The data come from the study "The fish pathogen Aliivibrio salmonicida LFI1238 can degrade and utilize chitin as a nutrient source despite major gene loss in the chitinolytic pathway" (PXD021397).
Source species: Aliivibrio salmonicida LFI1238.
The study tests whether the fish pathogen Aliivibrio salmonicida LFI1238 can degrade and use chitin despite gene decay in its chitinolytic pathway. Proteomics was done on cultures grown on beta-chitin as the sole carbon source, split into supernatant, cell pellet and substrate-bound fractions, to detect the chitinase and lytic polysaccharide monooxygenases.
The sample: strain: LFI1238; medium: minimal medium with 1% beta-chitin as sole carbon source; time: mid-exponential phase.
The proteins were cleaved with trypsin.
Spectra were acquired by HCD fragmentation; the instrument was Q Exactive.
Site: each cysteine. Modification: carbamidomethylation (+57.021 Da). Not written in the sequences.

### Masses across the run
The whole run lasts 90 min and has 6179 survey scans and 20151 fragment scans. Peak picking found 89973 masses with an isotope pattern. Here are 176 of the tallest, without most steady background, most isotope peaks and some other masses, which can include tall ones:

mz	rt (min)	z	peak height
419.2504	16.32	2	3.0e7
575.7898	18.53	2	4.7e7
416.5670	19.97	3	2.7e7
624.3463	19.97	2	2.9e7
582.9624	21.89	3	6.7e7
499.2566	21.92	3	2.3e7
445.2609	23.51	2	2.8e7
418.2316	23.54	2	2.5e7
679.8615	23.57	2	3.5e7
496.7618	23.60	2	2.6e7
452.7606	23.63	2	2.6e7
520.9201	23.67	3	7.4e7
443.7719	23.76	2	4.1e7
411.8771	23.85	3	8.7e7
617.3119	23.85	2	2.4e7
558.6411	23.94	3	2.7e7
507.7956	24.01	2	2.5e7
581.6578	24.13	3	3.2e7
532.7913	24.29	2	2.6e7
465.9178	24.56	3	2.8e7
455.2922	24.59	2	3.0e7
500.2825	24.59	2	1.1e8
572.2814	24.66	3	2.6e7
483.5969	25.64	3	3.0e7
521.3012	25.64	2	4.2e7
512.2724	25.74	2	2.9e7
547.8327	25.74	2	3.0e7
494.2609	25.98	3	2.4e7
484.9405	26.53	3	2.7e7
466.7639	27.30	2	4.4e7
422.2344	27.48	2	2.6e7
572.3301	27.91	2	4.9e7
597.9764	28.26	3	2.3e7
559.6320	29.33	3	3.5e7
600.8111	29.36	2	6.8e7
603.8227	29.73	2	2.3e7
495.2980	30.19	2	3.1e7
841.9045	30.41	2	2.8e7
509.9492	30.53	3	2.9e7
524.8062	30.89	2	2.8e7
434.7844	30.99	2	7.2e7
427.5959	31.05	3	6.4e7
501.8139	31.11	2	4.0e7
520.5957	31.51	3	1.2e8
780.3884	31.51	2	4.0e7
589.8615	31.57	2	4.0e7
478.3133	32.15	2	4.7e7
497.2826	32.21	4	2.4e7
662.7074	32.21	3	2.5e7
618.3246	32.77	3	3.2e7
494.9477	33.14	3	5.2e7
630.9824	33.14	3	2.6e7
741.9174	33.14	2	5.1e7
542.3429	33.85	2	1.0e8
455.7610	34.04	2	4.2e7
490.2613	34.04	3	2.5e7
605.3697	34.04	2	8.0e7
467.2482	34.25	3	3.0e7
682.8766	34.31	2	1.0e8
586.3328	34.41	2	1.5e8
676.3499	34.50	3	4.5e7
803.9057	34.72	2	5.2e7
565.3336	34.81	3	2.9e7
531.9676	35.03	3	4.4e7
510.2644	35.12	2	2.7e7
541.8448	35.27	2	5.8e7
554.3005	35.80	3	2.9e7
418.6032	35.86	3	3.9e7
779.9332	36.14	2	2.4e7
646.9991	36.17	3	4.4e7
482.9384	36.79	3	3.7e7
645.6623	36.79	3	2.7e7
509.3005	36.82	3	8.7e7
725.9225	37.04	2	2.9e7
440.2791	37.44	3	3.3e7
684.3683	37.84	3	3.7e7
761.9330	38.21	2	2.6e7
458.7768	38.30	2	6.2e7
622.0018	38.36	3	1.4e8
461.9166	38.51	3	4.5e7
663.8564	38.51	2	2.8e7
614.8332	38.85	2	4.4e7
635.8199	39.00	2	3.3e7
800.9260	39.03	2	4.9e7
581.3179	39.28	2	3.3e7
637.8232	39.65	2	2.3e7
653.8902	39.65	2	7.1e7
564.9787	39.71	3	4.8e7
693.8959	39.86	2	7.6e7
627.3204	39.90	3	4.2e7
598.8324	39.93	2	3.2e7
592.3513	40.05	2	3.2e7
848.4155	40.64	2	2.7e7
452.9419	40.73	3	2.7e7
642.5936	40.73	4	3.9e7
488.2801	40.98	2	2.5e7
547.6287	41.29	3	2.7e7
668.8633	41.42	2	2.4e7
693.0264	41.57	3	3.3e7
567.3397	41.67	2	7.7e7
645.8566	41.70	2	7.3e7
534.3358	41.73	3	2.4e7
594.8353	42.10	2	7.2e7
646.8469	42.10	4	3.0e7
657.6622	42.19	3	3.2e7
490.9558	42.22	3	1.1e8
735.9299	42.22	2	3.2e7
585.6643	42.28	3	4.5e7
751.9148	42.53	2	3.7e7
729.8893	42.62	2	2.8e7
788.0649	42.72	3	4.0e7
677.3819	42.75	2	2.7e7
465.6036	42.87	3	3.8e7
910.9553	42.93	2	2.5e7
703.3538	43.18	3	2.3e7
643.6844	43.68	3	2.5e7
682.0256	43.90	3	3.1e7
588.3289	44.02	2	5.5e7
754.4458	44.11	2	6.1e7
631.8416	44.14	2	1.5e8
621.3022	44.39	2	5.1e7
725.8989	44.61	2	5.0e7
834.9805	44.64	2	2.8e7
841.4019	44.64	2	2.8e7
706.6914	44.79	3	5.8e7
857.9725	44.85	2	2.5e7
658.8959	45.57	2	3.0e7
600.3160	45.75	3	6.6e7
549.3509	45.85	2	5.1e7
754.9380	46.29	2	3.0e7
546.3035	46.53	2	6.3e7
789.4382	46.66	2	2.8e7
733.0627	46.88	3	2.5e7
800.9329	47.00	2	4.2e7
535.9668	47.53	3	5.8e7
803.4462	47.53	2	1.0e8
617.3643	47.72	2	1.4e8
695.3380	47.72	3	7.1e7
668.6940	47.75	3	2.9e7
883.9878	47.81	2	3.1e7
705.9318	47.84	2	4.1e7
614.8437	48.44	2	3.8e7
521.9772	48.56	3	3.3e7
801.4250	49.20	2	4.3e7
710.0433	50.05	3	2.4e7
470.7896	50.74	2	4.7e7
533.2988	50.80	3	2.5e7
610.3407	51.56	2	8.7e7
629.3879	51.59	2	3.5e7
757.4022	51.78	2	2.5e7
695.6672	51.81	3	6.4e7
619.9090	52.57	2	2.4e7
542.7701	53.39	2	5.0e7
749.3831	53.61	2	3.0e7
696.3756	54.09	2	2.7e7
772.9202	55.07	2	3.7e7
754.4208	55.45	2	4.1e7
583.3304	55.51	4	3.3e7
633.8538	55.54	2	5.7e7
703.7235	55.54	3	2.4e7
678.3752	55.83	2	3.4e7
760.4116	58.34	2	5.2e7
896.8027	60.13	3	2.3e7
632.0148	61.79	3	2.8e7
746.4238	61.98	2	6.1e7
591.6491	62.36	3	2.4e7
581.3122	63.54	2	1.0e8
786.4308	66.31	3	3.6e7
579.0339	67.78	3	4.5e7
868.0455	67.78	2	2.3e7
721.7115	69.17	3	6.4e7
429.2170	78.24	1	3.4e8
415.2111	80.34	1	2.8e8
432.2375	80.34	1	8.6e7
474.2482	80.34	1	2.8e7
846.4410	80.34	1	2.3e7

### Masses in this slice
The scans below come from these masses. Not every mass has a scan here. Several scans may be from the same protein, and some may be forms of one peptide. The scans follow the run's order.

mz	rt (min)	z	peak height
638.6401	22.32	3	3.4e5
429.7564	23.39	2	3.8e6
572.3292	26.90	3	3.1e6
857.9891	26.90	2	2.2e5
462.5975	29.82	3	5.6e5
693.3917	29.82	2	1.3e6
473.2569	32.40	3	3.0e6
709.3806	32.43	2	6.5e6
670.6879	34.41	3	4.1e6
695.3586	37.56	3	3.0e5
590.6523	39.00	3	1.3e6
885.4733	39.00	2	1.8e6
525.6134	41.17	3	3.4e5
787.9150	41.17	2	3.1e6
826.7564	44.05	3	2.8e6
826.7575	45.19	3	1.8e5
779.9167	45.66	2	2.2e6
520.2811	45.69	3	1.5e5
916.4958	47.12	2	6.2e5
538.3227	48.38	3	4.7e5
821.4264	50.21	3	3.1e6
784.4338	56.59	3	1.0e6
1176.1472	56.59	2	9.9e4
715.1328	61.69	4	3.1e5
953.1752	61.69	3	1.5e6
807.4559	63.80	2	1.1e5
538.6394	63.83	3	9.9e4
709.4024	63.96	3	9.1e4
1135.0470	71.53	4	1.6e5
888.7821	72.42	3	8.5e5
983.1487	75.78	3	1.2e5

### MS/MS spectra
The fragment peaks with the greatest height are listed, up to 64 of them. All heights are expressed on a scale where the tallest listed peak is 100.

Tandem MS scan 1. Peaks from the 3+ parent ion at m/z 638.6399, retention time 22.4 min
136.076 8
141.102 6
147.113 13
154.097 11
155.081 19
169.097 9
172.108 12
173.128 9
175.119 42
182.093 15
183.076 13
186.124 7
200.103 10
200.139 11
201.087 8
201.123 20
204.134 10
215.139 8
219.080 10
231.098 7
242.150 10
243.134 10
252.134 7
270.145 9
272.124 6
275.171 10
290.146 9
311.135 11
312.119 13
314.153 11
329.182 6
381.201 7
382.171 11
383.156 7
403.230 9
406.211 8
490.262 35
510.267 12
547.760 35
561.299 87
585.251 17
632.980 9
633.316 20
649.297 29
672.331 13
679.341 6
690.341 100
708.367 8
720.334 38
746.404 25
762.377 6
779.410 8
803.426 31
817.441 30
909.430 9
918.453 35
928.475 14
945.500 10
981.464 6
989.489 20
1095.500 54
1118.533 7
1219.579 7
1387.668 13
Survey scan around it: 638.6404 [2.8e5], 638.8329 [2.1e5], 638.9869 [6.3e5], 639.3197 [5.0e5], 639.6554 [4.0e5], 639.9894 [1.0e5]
First choice: GDVVSHIASDNVAGGEMAGK, probability 99%
Identified fragments: y(1) 147.113, y(2)-H2O 186.124, y(2) 204.134, b(3) 272.124, y(3) 275.171, b(8)-H2O++ 381.201, y(4) 406.211, y(7) 649.297, b(7) 708.367, y(8) 720.334, b(8) 779.410, b(10) 981.464, b(11) 1095.500

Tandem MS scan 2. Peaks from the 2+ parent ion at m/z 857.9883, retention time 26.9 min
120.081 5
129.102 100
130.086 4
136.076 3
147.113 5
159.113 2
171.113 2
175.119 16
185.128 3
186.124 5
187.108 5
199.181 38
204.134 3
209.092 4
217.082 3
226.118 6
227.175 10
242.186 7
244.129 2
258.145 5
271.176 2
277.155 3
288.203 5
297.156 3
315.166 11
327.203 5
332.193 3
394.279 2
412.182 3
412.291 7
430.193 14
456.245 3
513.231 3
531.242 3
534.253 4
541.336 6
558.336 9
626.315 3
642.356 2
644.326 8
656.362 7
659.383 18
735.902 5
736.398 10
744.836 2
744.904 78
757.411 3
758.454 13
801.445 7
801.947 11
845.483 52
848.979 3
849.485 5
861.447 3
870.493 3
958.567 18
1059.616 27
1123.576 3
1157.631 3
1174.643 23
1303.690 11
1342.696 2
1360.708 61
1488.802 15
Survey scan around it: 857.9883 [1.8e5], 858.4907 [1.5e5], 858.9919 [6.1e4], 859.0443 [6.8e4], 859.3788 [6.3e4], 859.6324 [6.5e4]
First choice: IIKGEDTISVTGNVLR, probability 99%
Identified fragments: internal SV-CO 159.113, y(1) 175.119, internal KG 186.124, internal SV 187.108, a(2) 199.181, internal DT 217.082, b(2) 227.175, internal IK 242.186, internal VTG 258.145, y(2)-NH3 271.176, y(2) 288.203, internal KGE-H2O 297.156, internal KGE 315.166, internal NVL 327.203, b(4)-H2O 394.279, b(4) 412.291, internal KGED 430.193, b(5) 541.336, y(5) 558.336, y(6)-NH3 642.356, b(6) 656.362, y(6) 659.383, y(14)-H2O++ 735.902, y(14)-NH3++ 736.398, y(14)++ 744.904, b(7) 757.411, y(7) 758.454, y(15)++ 801.445, y(15)++ M+1 801.947, y(8) 845.483, precursor-H2O++ 848.979, precursor-H2O++ M+1 849.485, b(8) 870.493, y(9) 958.567, y(10) 1059.616, b(11) 1157.631, y(11) 1174.643, y(12) 1303.690, y(13)-H2O 1342.696, y(13) 1360.708, y(14) 1488.802

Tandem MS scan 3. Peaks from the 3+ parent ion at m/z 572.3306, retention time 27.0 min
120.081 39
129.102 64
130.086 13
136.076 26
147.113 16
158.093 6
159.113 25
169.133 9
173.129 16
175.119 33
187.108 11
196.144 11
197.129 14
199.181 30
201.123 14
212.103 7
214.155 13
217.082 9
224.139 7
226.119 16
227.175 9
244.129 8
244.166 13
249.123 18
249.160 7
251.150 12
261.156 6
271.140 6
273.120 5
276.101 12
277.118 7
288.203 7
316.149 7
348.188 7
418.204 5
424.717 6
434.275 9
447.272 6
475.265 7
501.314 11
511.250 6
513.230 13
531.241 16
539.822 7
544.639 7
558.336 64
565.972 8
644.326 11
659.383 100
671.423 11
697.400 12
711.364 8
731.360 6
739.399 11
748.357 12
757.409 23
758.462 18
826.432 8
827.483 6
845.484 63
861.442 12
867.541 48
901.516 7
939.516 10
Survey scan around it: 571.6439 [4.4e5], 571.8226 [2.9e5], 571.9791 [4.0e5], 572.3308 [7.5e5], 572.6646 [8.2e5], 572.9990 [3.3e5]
Same neutral mass as scan 2, in a different charge state and at about the same time. Recurring here: that scan's b(2), b(7), y(1), y(2), y(5), y(6) and y(8).
First choice: IIKGEDTISVTGNVLR, probability 99%
Identified fragments: y(1)-NH3 158.093, b(3)-H2O++ 169.133, y(1) 175.119, a(2) 199.181, b(2) 227.175, internal GNV 271.140, internal TGN 273.120, y(2) 288.203, y(4) 501.314, y(5) 558.336, y(6) 659.383, b(7)-H2O 739.399, b(7) 757.409, y(8) 845.484, b(9)-H2O 939.516

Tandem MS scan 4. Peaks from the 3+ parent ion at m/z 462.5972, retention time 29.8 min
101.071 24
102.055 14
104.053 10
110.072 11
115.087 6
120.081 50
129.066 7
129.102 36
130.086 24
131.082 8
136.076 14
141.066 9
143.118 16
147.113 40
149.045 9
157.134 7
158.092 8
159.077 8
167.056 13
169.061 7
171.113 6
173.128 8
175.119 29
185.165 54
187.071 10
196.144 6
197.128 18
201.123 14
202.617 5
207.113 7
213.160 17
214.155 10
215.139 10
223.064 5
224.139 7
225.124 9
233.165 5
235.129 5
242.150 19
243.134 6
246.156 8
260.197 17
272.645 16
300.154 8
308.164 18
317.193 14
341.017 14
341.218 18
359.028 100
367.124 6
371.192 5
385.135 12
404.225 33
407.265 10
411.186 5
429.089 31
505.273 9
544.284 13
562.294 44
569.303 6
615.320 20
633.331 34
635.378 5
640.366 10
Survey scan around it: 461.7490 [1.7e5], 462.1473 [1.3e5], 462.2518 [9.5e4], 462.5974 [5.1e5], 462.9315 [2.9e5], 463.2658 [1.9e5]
First choice: VIQLEGIAGTSAAR, probability 99%
Identified fragments: imm Q 101.071, imm E 102.055, y(1)-NH3 158.092, y(1) 175.119, a(2) 185.165, y(4)++ 202.617, b(2) 213.160, internal GIA 242.150, y(2) 246.156, y(6)-H2O++ 272.645, internal LEG 300.154, y(7)-H2O++ 308.164, y(3) 317.193, b(3) 341.218, internal QLE 371.192, y(4) 404.225, y(5) 505.273, y(6)-H2O 544.284, y(6) 562.294, y(7)-H2O 615.320, y(7) 633.331, b(6) 640.366

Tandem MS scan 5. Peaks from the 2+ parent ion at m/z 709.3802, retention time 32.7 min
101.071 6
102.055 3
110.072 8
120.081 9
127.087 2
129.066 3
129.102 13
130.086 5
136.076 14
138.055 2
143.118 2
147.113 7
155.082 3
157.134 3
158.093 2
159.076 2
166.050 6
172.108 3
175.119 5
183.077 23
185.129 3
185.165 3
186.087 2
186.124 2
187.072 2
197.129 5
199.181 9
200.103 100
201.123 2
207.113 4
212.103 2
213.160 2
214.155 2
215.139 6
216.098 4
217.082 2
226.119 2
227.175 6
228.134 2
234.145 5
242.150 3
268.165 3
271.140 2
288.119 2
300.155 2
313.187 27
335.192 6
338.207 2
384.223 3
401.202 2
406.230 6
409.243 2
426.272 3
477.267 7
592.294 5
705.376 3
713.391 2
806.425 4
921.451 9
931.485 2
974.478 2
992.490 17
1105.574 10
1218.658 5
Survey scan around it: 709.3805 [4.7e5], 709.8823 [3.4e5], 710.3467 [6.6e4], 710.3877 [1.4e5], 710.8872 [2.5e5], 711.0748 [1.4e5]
First choice: AQILADTLDAATSK, probability 99%
Identified fragments: imm Q 101.071, y(1)-H2O 129.102, y(1)-NH3 130.086, y(1) 147.113, internal LA-CO 157.134, internal AD-CO 159.076, a(2) 172.108, b(2)-NH3 183.077, internal LA 185.129, internal AD 187.072, internal TL-H2O 197.129, internal IL-CO 199.181, b(2) 200.103, internal QI-CO 214.155, internal TL 215.139, internal DT 217.082, internal IL 227.175, y(2) 234.145, internal QI 242.150, internal ADT 288.119, internal LAD 300.155, b(3) 313.187, y(3) 335.192, internal LADT 401.202, y(4) 406.230, b(4)-NH3 409.243, b(4) 426.272, y(5) 477.267, y(6) 592.294, y(7) 705.376, y(8) 806.425, y(9) 921.451, y(10)-H2O 974.478, y(10) 992.490, y(11) 1105.574, y(12) 1218.658

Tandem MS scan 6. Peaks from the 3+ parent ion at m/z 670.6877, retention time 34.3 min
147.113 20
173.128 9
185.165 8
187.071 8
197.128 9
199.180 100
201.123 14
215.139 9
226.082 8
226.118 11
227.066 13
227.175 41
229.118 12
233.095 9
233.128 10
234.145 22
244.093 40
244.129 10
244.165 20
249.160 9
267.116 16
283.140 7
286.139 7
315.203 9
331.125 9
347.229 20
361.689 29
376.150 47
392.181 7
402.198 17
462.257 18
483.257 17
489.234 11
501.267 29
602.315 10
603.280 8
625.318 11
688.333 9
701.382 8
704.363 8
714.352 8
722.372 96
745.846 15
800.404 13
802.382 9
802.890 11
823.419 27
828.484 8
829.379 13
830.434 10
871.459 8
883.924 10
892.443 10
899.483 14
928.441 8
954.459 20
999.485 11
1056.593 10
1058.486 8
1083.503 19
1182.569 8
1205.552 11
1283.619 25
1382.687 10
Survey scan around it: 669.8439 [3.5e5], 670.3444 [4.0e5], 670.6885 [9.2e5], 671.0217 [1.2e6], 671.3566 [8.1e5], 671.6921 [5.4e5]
First choice: ILTGDKVTVEMTPYDLSK, probability 99%
Identified fragments: y(1) 147.113, internal VT-CO 173.128, internal LT-H2O 197.128, a(2) 199.180, internal VT 201.123, internal LT 215.139, b(2) 227.175, internal VE 229.118, internal MT 233.095, y(2) 234.145, internal DK 244.129, y(3) 347.229, y(6)++ 361.689, internal PYD 376.150, internal YDL 392.181, internal TGDK 402.198, y(4) 462.257, internal PYDL 489.234, y(5) 625.318, y(6)-H2O 704.363, y(6) 722.372, y(7) 823.419, b(8) 828.484, y(16)-NH3++ 883.924, y(16)++ 892.443, y(8) 954.459, b(10) 1056.593, y(9) 1083.503, y(10) 1182.569, y(11) 1283.619, y(12) 1382.687

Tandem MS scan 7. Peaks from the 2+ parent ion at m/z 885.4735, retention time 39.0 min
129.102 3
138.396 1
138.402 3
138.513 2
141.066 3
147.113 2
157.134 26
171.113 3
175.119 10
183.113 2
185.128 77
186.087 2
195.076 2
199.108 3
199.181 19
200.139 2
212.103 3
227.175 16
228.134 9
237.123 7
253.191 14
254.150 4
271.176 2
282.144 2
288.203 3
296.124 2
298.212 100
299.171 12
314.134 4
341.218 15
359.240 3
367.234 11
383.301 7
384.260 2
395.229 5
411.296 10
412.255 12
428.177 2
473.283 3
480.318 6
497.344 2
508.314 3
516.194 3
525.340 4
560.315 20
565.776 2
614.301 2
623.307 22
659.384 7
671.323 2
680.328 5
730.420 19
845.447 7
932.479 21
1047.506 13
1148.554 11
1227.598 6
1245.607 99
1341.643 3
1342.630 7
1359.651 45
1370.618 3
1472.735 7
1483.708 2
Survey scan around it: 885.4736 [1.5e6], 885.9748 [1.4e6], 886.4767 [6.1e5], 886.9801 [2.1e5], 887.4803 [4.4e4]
First choice: AILINPTDSDAVSNAIR, probability 99%
Identified fragments: a(2) 157.134, internal AV 171.113, y(1) 175.119, b(2) 185.128, internal NA 186.087, internal PT 199.108, internal IL-CO 199.181, internal IN-CO 200.139, internal NP 212.103, internal IL 227.175, internal IN 228.134, y(2)-NH3 271.176, y(2) 288.203, internal PTD-H2O 296.124, b(3) 298.212, internal NAI 299.171, internal PTD 314.134, internal LIN 341.218, y(3) 359.240, a(4) 383.301, b(4) 411.296, internal NPTD 428.177, y(4) 473.283, a(5) 497.344, b(5)-NH3 508.314, internal PTDSD 516.194, b(5) 525.340, y(5) 560.315, y(11)-H2O++ 565.776, y(12)-H2O++ 614.301, y(12)++ 623.307, y(6) 659.384, y(13)-H2O++ 671.323, y(13)++ 680.328, y(7) 730.420, y(8) 845.447, y(9) 932.479, y(10) 1047.506, y(11) 1148.554, y(12)-H2O 1227.598, y(12) 1245.607, y(13)-H2O 1341.643, y(13)-NH3 1342.630, y(13) 1359.651, y(14) 1472.735

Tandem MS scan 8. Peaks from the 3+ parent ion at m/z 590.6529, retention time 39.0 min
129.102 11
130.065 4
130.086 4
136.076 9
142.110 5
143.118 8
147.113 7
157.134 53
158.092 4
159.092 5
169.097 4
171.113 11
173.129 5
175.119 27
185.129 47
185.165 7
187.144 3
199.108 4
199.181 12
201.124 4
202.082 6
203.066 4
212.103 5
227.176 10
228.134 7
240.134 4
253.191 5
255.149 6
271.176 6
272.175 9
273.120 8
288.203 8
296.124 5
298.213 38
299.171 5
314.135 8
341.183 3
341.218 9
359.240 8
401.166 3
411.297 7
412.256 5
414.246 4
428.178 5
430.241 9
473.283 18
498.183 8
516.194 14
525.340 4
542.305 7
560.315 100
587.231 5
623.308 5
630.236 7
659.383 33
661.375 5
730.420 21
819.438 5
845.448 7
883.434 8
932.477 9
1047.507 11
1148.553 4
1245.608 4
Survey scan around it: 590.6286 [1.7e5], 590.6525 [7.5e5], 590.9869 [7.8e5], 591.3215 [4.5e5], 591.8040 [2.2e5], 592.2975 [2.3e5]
The same neutral mass as scan 7, in a different charge state and at about the same time. Shared peaks include scan 7's y(6), y(7), y(8), y(9), y(10), y(11), y(12) and y(12)++.
First choice: AILINPTDSDAVSNAIR, probability 99%
Identified fragments: internal AV-CO 143.118, a(2) 157.134, y(1)-NH3 158.092, internal AV 171.113, y(1) 175.119, b(2) 185.129, internal PT 199.108, internal IL-CO 199.181, internal SN 202.082, internal DS 203.066, internal NP 212.103, internal IL 227.176, internal IN 228.134, y(2)-NH3 271.176, internal SNA 273.120, y(2) 288.203, internal PTD-H2O 296.124, b(3) 298.213, internal NAI 299.171, internal PTD 314.135, internal LIN 341.218, y(3) 359.240, internal PTDS 401.166, b(4) 411.297, internal NPTD 428.178, y(4) 473.283, internal PTDSD 516.194, b(5) 525.340, y(5)-H2O 542.305, y(5) 560.315, internal PTDSDA 587.231, y(12)++ 623.308, y(6) 659.383, y(7) 730.420, y(8) 845.448, y(9) 932.477, y(10) 1047.507, y(11) 1148.553, y(12) 1245.608

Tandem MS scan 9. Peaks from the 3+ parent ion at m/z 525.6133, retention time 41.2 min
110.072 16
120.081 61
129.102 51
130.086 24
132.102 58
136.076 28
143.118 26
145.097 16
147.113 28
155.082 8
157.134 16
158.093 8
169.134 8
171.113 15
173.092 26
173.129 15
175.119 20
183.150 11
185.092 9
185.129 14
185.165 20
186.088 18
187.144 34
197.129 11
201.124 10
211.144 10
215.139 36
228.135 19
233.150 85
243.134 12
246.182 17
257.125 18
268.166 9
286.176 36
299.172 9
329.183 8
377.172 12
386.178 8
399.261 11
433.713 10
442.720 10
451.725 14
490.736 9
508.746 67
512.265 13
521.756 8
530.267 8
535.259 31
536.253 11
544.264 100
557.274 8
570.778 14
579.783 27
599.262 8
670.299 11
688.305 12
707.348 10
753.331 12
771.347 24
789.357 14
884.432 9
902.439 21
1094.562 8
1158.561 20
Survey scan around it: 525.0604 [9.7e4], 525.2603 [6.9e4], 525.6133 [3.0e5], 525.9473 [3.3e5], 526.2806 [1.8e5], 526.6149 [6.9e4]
First choice: EM(ox)RPSATLNAALATL, probability 99%
Identified fragments: y(1) 132.102, internal AT-CO 145.097, internal AT-H2O 155.082, internal AL-CO 157.134, internal NA-CO 158.093, internal AT 173.092, internal PS 185.092, internal AL 185.129, internal NA 186.088, y(2)-H2O 215.139, internal LN 228.135, y(2) 233.150, internal NAA 257.125, y(3)-H2O 286.176, internal LNA 299.172, internal TLN 329.183, b(7)-H2O++ 386.178, y(4)-H2O 399.261, b(8)-H2O++ 442.720, b(8)++ 451.725, b(9)++ 508.746, b(10)-H2O++ 535.259, b(10)++ 544.264, b(11)-H2O++ 570.778, b(11)++ 579.783, b(5)-H2O 599.262, b(6)-H2O 670.299, b(6) 688.305, b(7)-H2O 771.347, b(7) 789.357, b(8)-H2O 884.432, b(8) 902.439, b(11)-CH4SO 1094.562, b(11) 1158.561

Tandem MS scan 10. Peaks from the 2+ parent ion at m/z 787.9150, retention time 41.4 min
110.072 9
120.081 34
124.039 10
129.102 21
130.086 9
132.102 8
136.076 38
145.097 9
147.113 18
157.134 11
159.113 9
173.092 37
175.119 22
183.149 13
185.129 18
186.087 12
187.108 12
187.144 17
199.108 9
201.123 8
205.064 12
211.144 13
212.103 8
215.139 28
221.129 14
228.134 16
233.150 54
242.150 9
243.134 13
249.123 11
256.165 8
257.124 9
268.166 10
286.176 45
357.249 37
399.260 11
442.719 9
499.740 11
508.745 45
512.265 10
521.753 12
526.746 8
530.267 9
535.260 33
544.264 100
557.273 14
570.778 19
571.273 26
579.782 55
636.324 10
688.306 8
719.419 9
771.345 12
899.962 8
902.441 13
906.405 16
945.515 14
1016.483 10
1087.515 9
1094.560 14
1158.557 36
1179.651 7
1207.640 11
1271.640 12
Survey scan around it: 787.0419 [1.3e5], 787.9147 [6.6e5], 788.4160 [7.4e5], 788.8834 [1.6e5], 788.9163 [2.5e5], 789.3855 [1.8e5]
Same neutral mass as scan 9, in a different charge state and at about the same time. The peaks in common include scan 9's b(6), b(8), b(9)++, b(10)++, b(11), b(11)++, y(1) and y(2).
First choice: EM(ox)RPSATLNAALATL, probability 98%
Identified fragments: y(1) 132.102, internal AT-CO 145.097, internal AL-CO 157.134, internal AT 173.092, internal AL 185.129, internal NA 186.087, y(2)-H2O 215.139, internal LN 228.134, y(2) 233.150, internal AAL 256.165, internal NAA 257.124, y(3)-H2O 286.176, y(4)-H2O 399.260, b(8)-H2O++ 442.719, b(9)-H2O++ 499.740, b(9)++ 508.745, b(10)-H2O++ 535.260, b(10)++ 544.264, b(11)-H2O++ 570.778, b(11)-NH3++ 571.273, b(11)++ 579.782, b(12)++ 636.324, b(6) 688.306, b(7)-H2O 771.345, b(8) 902.441, b(9) 1016.483, b(10) 1087.515, b(11)-CH4SO 1094.560, b(11) 1158.557, b(12)-CH4SO 1207.640, b(12) 1271.640

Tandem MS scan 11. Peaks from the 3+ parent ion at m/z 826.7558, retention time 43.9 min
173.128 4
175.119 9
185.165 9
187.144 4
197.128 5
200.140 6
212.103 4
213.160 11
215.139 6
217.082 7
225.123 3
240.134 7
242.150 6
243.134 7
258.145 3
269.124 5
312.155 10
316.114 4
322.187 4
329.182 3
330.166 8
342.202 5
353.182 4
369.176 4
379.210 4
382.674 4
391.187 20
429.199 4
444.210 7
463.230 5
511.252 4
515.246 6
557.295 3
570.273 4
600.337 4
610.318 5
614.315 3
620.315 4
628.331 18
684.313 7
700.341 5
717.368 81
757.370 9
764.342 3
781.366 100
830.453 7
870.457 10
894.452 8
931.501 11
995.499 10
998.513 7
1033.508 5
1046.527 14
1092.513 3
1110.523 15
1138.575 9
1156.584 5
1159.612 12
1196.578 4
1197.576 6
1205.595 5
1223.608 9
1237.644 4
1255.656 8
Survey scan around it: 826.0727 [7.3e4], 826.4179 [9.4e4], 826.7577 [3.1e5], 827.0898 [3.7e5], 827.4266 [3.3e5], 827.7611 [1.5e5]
First choice: AKEDAIELQGTVLDTLPNTM(ox)FR, probability 99%
Identified fragments: y(1) 175.119, internal VL-CO 185.165, internal TL-CO 187.144, internal TL-H2O 197.128, b(2) 200.140, internal PN 212.103, internal VL 213.160, internal TL 215.139, internal DT 217.082, internal IE-H2O 225.123, internal KE-H2O 240.134, internal LQ 242.150, internal IE 243.134, internal KE 258.145, b(3)-NH3 312.155, internal EDA 316.114, y(2) 322.187, b(3) 329.182, internal LDT 330.166, y(6)-NH3++ 382.674, y(6)++ 391.187, internal EDAI 429.199, b(4) 444.210, b(5) 515.246, y(4) 570.273, a(6) 600.337, b(6)-H2O 610.318, y(5)-CH4SO 620.315, b(6) 628.331, y(5) 684.313, y(19)+++ 717.368, b(7) 757.370, y(6)-NH3 764.342, y(6) 781.366, y(7)-CH4SO 830.453, b(8) 870.457, y(7) 894.452, y(8)-CH4SO 931.501, y(8) 995.499, b(9) 998.513, y(9)-CH4SO 1046.527, y(9)-H2O 1092.513, y(9) 1110.523, b(11)-H2O 1138.575, b(11) 1156.584, y(10)-CH4SO 1159.612, y(10)-H2O 1205.595, y(10) 1223.608, b(12)-H2O 1237.644, b(12) 1255.656

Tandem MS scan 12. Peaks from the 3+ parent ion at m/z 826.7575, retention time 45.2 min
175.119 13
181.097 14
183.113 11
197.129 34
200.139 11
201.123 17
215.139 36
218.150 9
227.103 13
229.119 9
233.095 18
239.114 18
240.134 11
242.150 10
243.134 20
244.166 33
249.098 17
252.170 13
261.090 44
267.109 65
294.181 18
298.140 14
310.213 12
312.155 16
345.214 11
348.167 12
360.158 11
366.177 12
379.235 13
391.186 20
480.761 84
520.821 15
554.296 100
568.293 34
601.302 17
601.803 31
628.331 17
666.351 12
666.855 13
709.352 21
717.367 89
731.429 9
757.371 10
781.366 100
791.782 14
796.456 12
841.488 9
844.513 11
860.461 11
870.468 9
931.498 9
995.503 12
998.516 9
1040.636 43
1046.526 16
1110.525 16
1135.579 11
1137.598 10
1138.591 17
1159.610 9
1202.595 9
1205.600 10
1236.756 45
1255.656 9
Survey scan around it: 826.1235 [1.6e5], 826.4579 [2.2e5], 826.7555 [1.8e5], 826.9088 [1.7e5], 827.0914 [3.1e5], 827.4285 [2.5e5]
The same precursor as scan 11. The peaks in common include that scan's b(9), b(12), y(1), y(6), y(6)++, y(8), y(9) and y(19)+++.
First choice: AKEDAIELQGTVLDTLPNTM(ox)FR, probability 90%
Identified fragments: y(1) 175.119, b(2)-NH3 183.113, b(2) 200.139, b(3)-NH3 312.155, y(6)++ 391.186, b(6) 628.331, y(19)+++ 717.367, b(7) 757.371, y(6) 781.366, y(8)-CH4SO 931.498, y(8) 995.503, b(9) 998.516, y(9)-CH4SO 1046.526, y(9) 1110.525, y(10)-CH4SO 1159.610, y(10)-H2O 1205.600, b(12) 1255.656

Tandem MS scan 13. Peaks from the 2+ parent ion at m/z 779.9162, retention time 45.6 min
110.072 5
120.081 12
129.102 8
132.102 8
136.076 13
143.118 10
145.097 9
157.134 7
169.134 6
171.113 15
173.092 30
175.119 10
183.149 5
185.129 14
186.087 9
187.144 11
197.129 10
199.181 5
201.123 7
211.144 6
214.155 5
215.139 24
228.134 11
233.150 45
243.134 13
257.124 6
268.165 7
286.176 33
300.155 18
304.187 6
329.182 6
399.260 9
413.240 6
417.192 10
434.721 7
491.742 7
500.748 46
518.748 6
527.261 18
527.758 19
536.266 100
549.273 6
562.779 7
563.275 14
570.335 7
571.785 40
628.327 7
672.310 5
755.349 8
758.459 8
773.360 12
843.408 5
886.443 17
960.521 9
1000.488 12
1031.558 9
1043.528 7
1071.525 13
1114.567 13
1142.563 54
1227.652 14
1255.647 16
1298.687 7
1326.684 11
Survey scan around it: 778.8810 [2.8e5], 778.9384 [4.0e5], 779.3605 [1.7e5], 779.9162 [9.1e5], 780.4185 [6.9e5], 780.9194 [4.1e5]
Compared with scan 10, the neutral mass is about 16.00 Da lighter. Recurring here: scan 10's y(1) and y(2). Moved by the same mass, divided by the ion's charge: scan 10's b(6) to 672.310, b(8) to 886.443, b(9) to 1000.488, b(9)++ to 500.748, b(10) to 1071.525.
First choice: EMRPSATLNAALATL, probability 99%
Identified fragments: y(1) 132.102, internal AT-CO 145.097, internal AL-CO 157.134, internal AT 173.092, internal AL 185.129, internal NA 186.087, y(2)-H2O 215.139, internal LN 228.134, y(2) 233.150, internal NAA 257.124, y(3)-H2O 286.176, y(3) 304.187, internal TLN 329.182, y(4)-H2O 399.260, b(3) 417.192, b(8)-H2O++ 434.721, b(9)-H2O++ 491.742, b(9)++ 500.748, b(10)-H2O++ 527.261, b(10)-NH3++ 527.758, b(10)++ 536.266, b(11)-H2O++ 562.779, b(11)-NH3++ 563.275, b(11)++ 571.785, b(12)++ 628.327, b(6) 672.310, b(7)-H2O 755.349, b(7) 773.360, b(8) 886.443, b(9) 1000.488, a(10) 1043.528, b(10) 1071.525, a(11) 1114.567, b(11) 1142.563, a(12) 1227.652, b(12) 1255.647, a(13) 1298.687, b(13) 1326.684

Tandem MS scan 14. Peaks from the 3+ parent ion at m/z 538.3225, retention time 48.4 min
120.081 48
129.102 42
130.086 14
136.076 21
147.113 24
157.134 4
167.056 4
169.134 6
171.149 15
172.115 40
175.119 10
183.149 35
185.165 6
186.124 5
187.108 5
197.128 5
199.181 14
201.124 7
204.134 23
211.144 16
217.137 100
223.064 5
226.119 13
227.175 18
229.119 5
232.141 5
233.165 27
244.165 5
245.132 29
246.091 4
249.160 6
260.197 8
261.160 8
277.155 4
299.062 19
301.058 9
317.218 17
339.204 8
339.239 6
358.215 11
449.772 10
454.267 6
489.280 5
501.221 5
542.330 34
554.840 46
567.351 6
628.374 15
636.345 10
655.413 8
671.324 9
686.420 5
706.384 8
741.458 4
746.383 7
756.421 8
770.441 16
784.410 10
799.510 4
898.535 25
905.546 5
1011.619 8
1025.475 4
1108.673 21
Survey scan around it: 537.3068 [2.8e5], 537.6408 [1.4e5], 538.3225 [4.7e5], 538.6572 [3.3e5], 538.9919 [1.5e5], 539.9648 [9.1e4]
First choice: MLLFPIKDLPQLGK, probability 99%
Identified fragments: imm F 120.081, y(1)-H2O 129.102, y(1)-NH3 130.086, y(1) 147.113, internal PI-CO 183.149, y(2)-H2O 186.124, y(2)-NH3 187.108, internal LL-CO 199.181, internal DL-CO 201.124, y(2) 204.134, internal PI 211.144, a(2) 217.137, internal PQ 226.119, internal LL 227.175, internal DL 229.119, internal LF-CO 233.165, b(2) 245.132, internal LF 261.160, y(3) 317.218, internal LPQ 339.204, internal PIK 339.239, b(3) 358.215, y(8)++ 449.772, internal PIKD 454.267, y(5) 542.330, y(10)++ 554.840, internal PIKDL 567.351, y(11)++ 628.374, y(6) 655.413, y(13)++ 741.458, y(7) 770.441, y(8) 898.535, y(9) 1011.619, y(10) 1108.673

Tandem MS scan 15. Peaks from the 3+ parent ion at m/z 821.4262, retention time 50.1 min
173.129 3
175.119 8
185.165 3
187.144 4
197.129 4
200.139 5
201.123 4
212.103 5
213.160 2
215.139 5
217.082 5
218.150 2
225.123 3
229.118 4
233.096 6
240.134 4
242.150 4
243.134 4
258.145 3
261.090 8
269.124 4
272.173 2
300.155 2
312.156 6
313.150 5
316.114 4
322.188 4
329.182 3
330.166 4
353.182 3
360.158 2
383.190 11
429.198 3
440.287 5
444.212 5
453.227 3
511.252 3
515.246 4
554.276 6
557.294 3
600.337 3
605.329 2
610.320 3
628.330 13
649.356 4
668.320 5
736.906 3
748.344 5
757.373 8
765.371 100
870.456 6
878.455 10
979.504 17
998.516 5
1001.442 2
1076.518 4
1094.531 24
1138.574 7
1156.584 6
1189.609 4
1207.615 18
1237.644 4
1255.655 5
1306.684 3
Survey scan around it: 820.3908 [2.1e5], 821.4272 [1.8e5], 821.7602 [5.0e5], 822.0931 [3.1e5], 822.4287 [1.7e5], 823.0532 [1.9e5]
Against scan 11, the neutral mass is about 15.99 Da lighter. The peaks in common include that scan's b(6), b(7), b(8), b(9), b(11), b(12), y(1) and y(2). Shifted by that mass, divided by the ion's charge: that scan's y(4) to 554.276, y(5) to 668.320, y(6) to 765.371, y(6)++ to 383.190, y(7) to 878.455.
First choice: AKEDAIELQGTVLDTLPNTMFR, probability 99%
Identified fragments: internal TV-CO 173.129, y(1) 175.119, internal VL-CO 185.165, internal TL-CO 187.144, internal TL-H2O 197.129, b(2) 200.139, internal TV 201.123, internal PN 212.103, internal VL 213.160, internal TL 215.139, internal DT 217.082, internal IE-H2O 225.123, internal LD 229.118, internal TM 233.096, internal KE-H2O 240.134, internal LQ 242.150, internal IE 243.134, internal KE 258.145, internal DAI 300.155, b(3)-NH3 312.156, internal PNT 313.150, internal EDA 316.114, y(2) 322.188, b(3) 329.182, internal LDT 330.166, y(6)++ 383.190, internal EDAI 429.198, b(4) 444.212, y(3) 453.227, b(5) 515.246, y(4) 554.276, a(6) 600.337, b(6)-H2O 610.320, b(6) 628.330, y(5) 668.320, y(6)-NH3 748.344, b(7) 757.373, y(6) 765.371, b(8) 870.456, y(7) 878.455, y(8) 979.504, b(9) 998.516, y(9)-H2O 1076.518, y(9) 1094.531, b(11)-H2O 1138.574, b(11) 1156.584, y(10)-H2O 1189.609, y(10) 1207.615, b(12)-H2O 1237.644, b(12) 1255.655, y(11) 1306.684

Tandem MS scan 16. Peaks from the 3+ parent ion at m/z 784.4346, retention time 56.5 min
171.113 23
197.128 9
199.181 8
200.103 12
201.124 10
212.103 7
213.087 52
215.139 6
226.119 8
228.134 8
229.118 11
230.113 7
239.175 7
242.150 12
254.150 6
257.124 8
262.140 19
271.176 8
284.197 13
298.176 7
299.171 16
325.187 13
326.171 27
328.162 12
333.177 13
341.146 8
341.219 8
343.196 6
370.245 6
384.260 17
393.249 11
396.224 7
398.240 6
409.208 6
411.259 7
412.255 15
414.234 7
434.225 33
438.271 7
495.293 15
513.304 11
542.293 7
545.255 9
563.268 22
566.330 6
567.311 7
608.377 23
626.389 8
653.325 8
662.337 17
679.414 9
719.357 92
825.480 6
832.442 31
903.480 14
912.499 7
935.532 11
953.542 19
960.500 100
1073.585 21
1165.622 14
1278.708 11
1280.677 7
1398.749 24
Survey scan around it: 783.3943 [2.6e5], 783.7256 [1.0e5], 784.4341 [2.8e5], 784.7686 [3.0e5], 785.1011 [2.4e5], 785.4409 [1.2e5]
First choice: GILGATIAQQPDLIGALGVETADK, probability 99%
Identified fragments: b(2) 171.113, internal TI-H2O 197.128, internal AQ 200.103, internal DL-CO 201.124, internal GAT-H2O 212.103, internal PD 213.087, internal TI 215.139, internal QP 226.119, internal DL 229.118, internal GAT 230.113, internal LGA 242.150, internal QQ 257.124, y(2) 262.140, b(3) 284.197, internal GALG 299.171, internal PDL 326.171, internal AQQ 328.162, y(3) 333.177, internal QPD 341.146, b(4) 341.219, internal LGAT 343.196, a(5) 384.260, b(5) 412.255, internal TIAQ 414.234, y(4) 434.225, b(6)-H2O 495.293, b(6) 513.304, y(5)-H2O 545.255, y(5) 563.268, internal PDLIGA 567.311, b(7)-H2O 608.377, b(7) 626.389, y(6) 662.337, b(8)-H2O 679.414, y(7) 719.357, b(9) 825.480, y(8) 832.442, y(9) 903.480, b(10)-H2O 935.532, b(10) 953.542, y(10) 960.500, y(11) 1073.585, b(12) 1165.622, b(13) 1278.708, y(14) 1398.749

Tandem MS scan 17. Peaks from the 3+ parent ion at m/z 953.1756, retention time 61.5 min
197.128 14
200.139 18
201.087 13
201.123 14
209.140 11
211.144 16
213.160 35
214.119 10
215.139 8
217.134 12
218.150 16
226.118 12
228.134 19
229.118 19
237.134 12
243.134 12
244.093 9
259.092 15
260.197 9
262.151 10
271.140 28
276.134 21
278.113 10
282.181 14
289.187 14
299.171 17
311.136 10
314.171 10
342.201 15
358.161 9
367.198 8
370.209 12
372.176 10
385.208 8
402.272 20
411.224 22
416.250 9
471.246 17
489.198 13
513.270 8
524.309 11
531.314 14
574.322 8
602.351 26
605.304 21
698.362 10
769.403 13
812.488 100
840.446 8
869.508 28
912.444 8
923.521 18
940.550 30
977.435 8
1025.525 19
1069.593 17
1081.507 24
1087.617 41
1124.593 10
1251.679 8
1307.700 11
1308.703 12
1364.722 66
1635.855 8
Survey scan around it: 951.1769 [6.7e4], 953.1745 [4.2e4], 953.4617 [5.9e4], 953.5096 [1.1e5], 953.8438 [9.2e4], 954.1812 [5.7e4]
First choice: IVEELNAAQGVVGNVGGYFQPIAELAAK, probability 99%
Identified fragments: y(2)-H2O 200.139, internal AE 201.087, y(2)-NH3 201.123, internal PI 211.144, b(2) 213.160, internal NV 214.119, internal EL-CO 215.139, y(2) 218.150, internal QP 226.118, internal LN 228.134, internal VE 229.118, internal EL 243.134, internal EE 259.092, internal AAQ 271.140, internal FQ 276.134, internal GGY 278.113, internal PIA 282.181, y(3) 289.187, internal LNA 299.171, internal IAE 314.171, b(3) 342.201, internal VEE 358.161, internal LNAA 370.209, internal EEL 372.176, internal AELA 385.208, y(4) 402.272, internal PIAE 411.224, b(4) 471.246, internal PIAEL 524.309, y(5) 531.314, y(6) 602.351, b(7) 769.403, y(8) 812.488, b(8) 840.446, y(9)-NH3 923.521, y(9) 940.550, b(10) 1025.525, y(10) 1087.617, b(11) 1124.593, y(12) 1307.700, y(12) M+1 1308.703, y(13) 1364.722

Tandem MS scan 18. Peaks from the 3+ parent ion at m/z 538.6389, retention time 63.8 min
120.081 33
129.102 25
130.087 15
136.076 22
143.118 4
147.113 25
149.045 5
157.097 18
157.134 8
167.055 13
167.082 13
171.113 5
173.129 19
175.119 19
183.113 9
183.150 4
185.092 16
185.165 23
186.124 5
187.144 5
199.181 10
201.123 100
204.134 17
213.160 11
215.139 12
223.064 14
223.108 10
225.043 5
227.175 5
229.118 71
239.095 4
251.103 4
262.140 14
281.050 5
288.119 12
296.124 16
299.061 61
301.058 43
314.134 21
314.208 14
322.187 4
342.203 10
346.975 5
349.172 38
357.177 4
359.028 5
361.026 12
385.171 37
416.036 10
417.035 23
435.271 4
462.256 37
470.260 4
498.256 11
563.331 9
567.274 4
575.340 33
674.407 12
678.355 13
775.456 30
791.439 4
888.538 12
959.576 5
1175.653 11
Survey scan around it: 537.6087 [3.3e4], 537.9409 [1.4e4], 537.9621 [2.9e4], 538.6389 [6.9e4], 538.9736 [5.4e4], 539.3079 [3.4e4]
First choice: DLIPSEAITVILSDK, probability 99%
Identified fragments: y(1)-H2O 129.102, y(1)-NH3 130.087, y(1) 147.113, a(2) 201.123, b(2) 229.118, y(2) 262.140, internal SEA 288.119, internal PSE-H2O 296.124, internal PSE 314.134, a(3) 314.208, b(3) 342.203, y(3) 349.172, internal PSEA 385.171, y(4) 462.256, internal PSEAI 498.256, y(5) 575.340, y(6) 674.407, y(7) 775.456, y(8) 888.538, y(9) 959.576, y(11) 1175.653

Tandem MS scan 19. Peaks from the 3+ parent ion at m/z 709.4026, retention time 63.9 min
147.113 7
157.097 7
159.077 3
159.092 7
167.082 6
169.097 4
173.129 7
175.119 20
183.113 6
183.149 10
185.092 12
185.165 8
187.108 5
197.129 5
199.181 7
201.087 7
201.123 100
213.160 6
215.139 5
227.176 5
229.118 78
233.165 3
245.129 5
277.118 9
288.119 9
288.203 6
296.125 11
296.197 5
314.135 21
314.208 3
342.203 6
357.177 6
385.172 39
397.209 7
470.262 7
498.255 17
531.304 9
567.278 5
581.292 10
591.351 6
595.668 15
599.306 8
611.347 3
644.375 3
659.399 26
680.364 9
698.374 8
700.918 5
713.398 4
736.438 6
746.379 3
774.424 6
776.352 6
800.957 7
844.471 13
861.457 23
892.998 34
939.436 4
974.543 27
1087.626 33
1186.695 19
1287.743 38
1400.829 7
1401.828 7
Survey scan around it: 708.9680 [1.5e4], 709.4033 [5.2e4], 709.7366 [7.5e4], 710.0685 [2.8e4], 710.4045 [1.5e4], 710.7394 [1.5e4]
Relative to scan 18, the neutral mass is about 512.29 Da heavier. Recurring here: that scan's b(2) and b(3). Shifted by that mass: scan 18's y(1) to 659.399 (y(5) here), y(2) to 774.424 (y(6) here), y(3) to 861.457 (y(7) here), y(4) to 974.543 (y(8) here), y(5) to 1087.626 (y(9) here).
First choice: DLIPSEAITVILSDKGWIR, probability 99%
Identified fragments: internal PS-CO 157.097, imm W 159.092, internal PS-H2O 167.082, y(1) 175.119, internal PS 185.092, internal VI-CO 185.165, internal IT-H2O 197.129, internal LI-CO 199.181, internal EA 201.087, a(2) 201.123, internal VI 213.160, internal IT 215.139, internal LI 227.176, b(2) 229.118, internal SEA 288.119, y(2) 288.203, internal PSE-H2O 296.125, internal PSE 314.135, a(3) 314.208, b(3) 342.203, internal PSEA 385.172, internal PSEAI 498.255, y(4) 531.304, y(16)+++ 595.668, internal PSEAIT 599.306, y(11)++ 644.375, y(5) 659.399, y(12)++ 700.918, y(13)++ 736.438, y(6) 774.424, y(14)++ 800.957, y(15)++ 844.471, y(7) 861.457, y(16)++ 892.998, y(8) 974.543, y(9) 1087.626, y(10) 1186.695, y(11) 1287.743, y(12) 1400.829, y(12) M+1 1401.828

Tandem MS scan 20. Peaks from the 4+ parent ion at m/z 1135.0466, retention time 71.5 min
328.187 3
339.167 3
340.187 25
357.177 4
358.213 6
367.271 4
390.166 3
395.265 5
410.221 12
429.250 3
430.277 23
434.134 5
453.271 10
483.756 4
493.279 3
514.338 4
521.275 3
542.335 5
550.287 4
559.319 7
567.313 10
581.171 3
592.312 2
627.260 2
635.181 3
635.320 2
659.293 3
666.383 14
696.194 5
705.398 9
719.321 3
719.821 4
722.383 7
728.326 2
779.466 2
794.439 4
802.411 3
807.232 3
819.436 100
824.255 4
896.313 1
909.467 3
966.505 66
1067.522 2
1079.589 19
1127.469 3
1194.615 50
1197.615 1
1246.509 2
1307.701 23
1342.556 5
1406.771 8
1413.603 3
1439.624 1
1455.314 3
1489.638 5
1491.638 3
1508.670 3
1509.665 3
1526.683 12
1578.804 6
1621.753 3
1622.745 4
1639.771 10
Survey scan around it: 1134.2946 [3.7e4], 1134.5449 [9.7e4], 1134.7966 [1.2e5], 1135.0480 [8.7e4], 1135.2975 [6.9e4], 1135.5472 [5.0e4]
First choice: no peptide assigned

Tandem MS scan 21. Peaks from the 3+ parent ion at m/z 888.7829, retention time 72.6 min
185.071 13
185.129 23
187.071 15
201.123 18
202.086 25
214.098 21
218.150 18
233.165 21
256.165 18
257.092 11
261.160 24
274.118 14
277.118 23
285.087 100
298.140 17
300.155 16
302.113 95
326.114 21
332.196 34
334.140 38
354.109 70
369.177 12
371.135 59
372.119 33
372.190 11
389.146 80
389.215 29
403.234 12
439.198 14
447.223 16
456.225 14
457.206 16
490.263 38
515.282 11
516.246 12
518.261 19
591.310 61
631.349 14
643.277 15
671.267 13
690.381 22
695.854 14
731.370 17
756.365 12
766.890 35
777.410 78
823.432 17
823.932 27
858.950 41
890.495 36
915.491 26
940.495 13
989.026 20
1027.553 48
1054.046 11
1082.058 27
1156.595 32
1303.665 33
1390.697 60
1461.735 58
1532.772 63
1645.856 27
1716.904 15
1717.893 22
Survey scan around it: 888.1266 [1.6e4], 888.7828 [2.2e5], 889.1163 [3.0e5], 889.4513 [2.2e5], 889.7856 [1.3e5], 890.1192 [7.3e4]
First choice: WDSLGEFLALAASFEHLSVTTGNAK, probability 99%
Identified fragments: internal LA 185.129, internal GE 187.071, y(2)-NH3 201.123, y(2) 218.150, internal FL-CO 233.165, internal ALA 256.165, internal FL 261.160, a(2) 274.118, internal EF 277.118, internal LGE 300.155, b(2) 302.113, y(3) 332.196, internal GEF 334.140, b(3)-H2O 371.135, y(4)-NH3 372.190, b(3) 389.146, y(4) 389.215, internal LGEF 447.223, y(5) 490.263, y(6) 591.310, y(7) 690.381, y(13)++ 695.854, y(14)++ 731.370, y(15)++ 766.890, y(8) 777.410, y(16)++ 823.432, y(16)++ M+1 823.932, y(17)++ 858.950, y(9) 890.495, y(18)++ 915.491, y(19)++ 989.026, y(10) 1027.553, y(21)++ 1082.058, y(11) 1156.595, y(12) 1303.665, y(13) 1390.697, y(14) 1461.735, y(15) 1532.772, y(16) 1645.856, y(17) 1716.904

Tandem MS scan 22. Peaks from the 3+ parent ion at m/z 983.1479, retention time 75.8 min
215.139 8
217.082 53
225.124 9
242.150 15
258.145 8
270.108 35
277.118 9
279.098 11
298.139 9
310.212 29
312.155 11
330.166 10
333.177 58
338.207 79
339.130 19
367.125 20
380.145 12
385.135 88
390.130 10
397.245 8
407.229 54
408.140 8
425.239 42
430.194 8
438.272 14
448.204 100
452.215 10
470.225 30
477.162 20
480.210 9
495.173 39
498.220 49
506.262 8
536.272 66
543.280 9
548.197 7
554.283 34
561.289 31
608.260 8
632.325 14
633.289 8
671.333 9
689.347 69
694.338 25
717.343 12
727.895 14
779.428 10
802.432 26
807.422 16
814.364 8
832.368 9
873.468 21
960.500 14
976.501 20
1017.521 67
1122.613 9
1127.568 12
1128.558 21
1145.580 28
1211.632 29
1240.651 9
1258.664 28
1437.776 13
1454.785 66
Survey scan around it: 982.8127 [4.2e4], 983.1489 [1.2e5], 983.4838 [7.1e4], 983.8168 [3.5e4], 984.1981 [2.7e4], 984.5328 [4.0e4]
First choice: unassigned

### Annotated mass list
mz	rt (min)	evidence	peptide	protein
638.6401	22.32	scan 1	GDVVSHIASDNVAGGEMAGK	rbsB
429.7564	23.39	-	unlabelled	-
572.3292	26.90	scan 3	IIKGEDTISVTGNVLR	icd
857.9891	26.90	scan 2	IIKGEDTISVTGNVLR	icd
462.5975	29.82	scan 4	VIQLEGIAGTSAAR	rbsB
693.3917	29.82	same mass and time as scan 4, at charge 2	VIQLEGIAGTSAAR	rbsB
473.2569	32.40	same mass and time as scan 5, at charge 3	AQILADTLDAATSK	icd
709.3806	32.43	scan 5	AQILADTLDAATSK	icd
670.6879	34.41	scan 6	ILTGDKVTVEMTPYDLSK	infA
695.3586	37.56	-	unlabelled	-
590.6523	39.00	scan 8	AILINPTDSDAVSNAIR	rbsB
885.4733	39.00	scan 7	AILINPTDSDAVSNAIR	rbsB
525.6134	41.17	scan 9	EM(ox)RPSATLNAALATL	icd
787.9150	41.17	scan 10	EM(ox)RPSATLNAALATL	icd
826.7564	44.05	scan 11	AKEDAIELQGTVLDTLPNTM(ox)FR	infA
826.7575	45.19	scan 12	AKEDAIELQGTVLDTLPNTM(ox)FR	infA
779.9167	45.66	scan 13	EMRPSATLNAALATL	icd
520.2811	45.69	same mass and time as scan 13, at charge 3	EMRPSATLNAALATL	icd
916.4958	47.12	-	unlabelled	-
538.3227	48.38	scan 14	MLLFPIKDLPQLGK	parC
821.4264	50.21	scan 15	AKEDAIELQGTVLDTLPNTMFR	infA
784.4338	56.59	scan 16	GILGATIAQQPDLIGALGVETADK	rbsB
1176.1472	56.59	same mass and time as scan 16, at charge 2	GILGATIAQQPDLIGALGVETADK	rbsB
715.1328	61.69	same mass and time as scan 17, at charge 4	IVEELNAAQGVVGNVGGYFQPIAELAAK	icd
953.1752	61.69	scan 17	IVEELNAAQGVVGNVGGYFQPIAELAAK	icd
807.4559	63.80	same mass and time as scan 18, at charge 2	DLIPSEAITVILSDK	parC
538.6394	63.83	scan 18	DLIPSEAITVILSDK	parC
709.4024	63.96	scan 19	DLIPSEAITVILSDKGWIR	parC
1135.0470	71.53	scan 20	unlabelled	-
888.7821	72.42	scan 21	WDSLGEFLALAASFEHLSVTTGNAK	icd
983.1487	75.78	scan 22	unlabelled	-

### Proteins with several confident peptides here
- Scans 1, 4, 7, 8 and 16: 4 peptides of Autoinducer 2-binding periplasmic protein LuxP (rbsB, B6EKG9). These scans cover residues 83-99, 118-137, 149-162 and 249-272 of its 292 residues.
- Scans 2, 3, 5, 9, 10, 13, 17 and 21: 5 peptides of Isocitrate dehydrogenase [NADP] (icd, B6EIM0). These scans cover residues 534-549, 603-641 and 700-742 of its 742 residues.
- Scans 6, 11, 12 and 15: 2 peptides of Translation initiation factor IF-1 (infA, B6EIX5). These scans cover residues 2-23 and 47-64 of its 72 residues.
- Scans 14, 18 and 19: 3 peptides of DNA topoisomerase 4 subunit A (parC, B6ELZ0). These scans cover residues 498-516 and 658-671 of its 756 residues.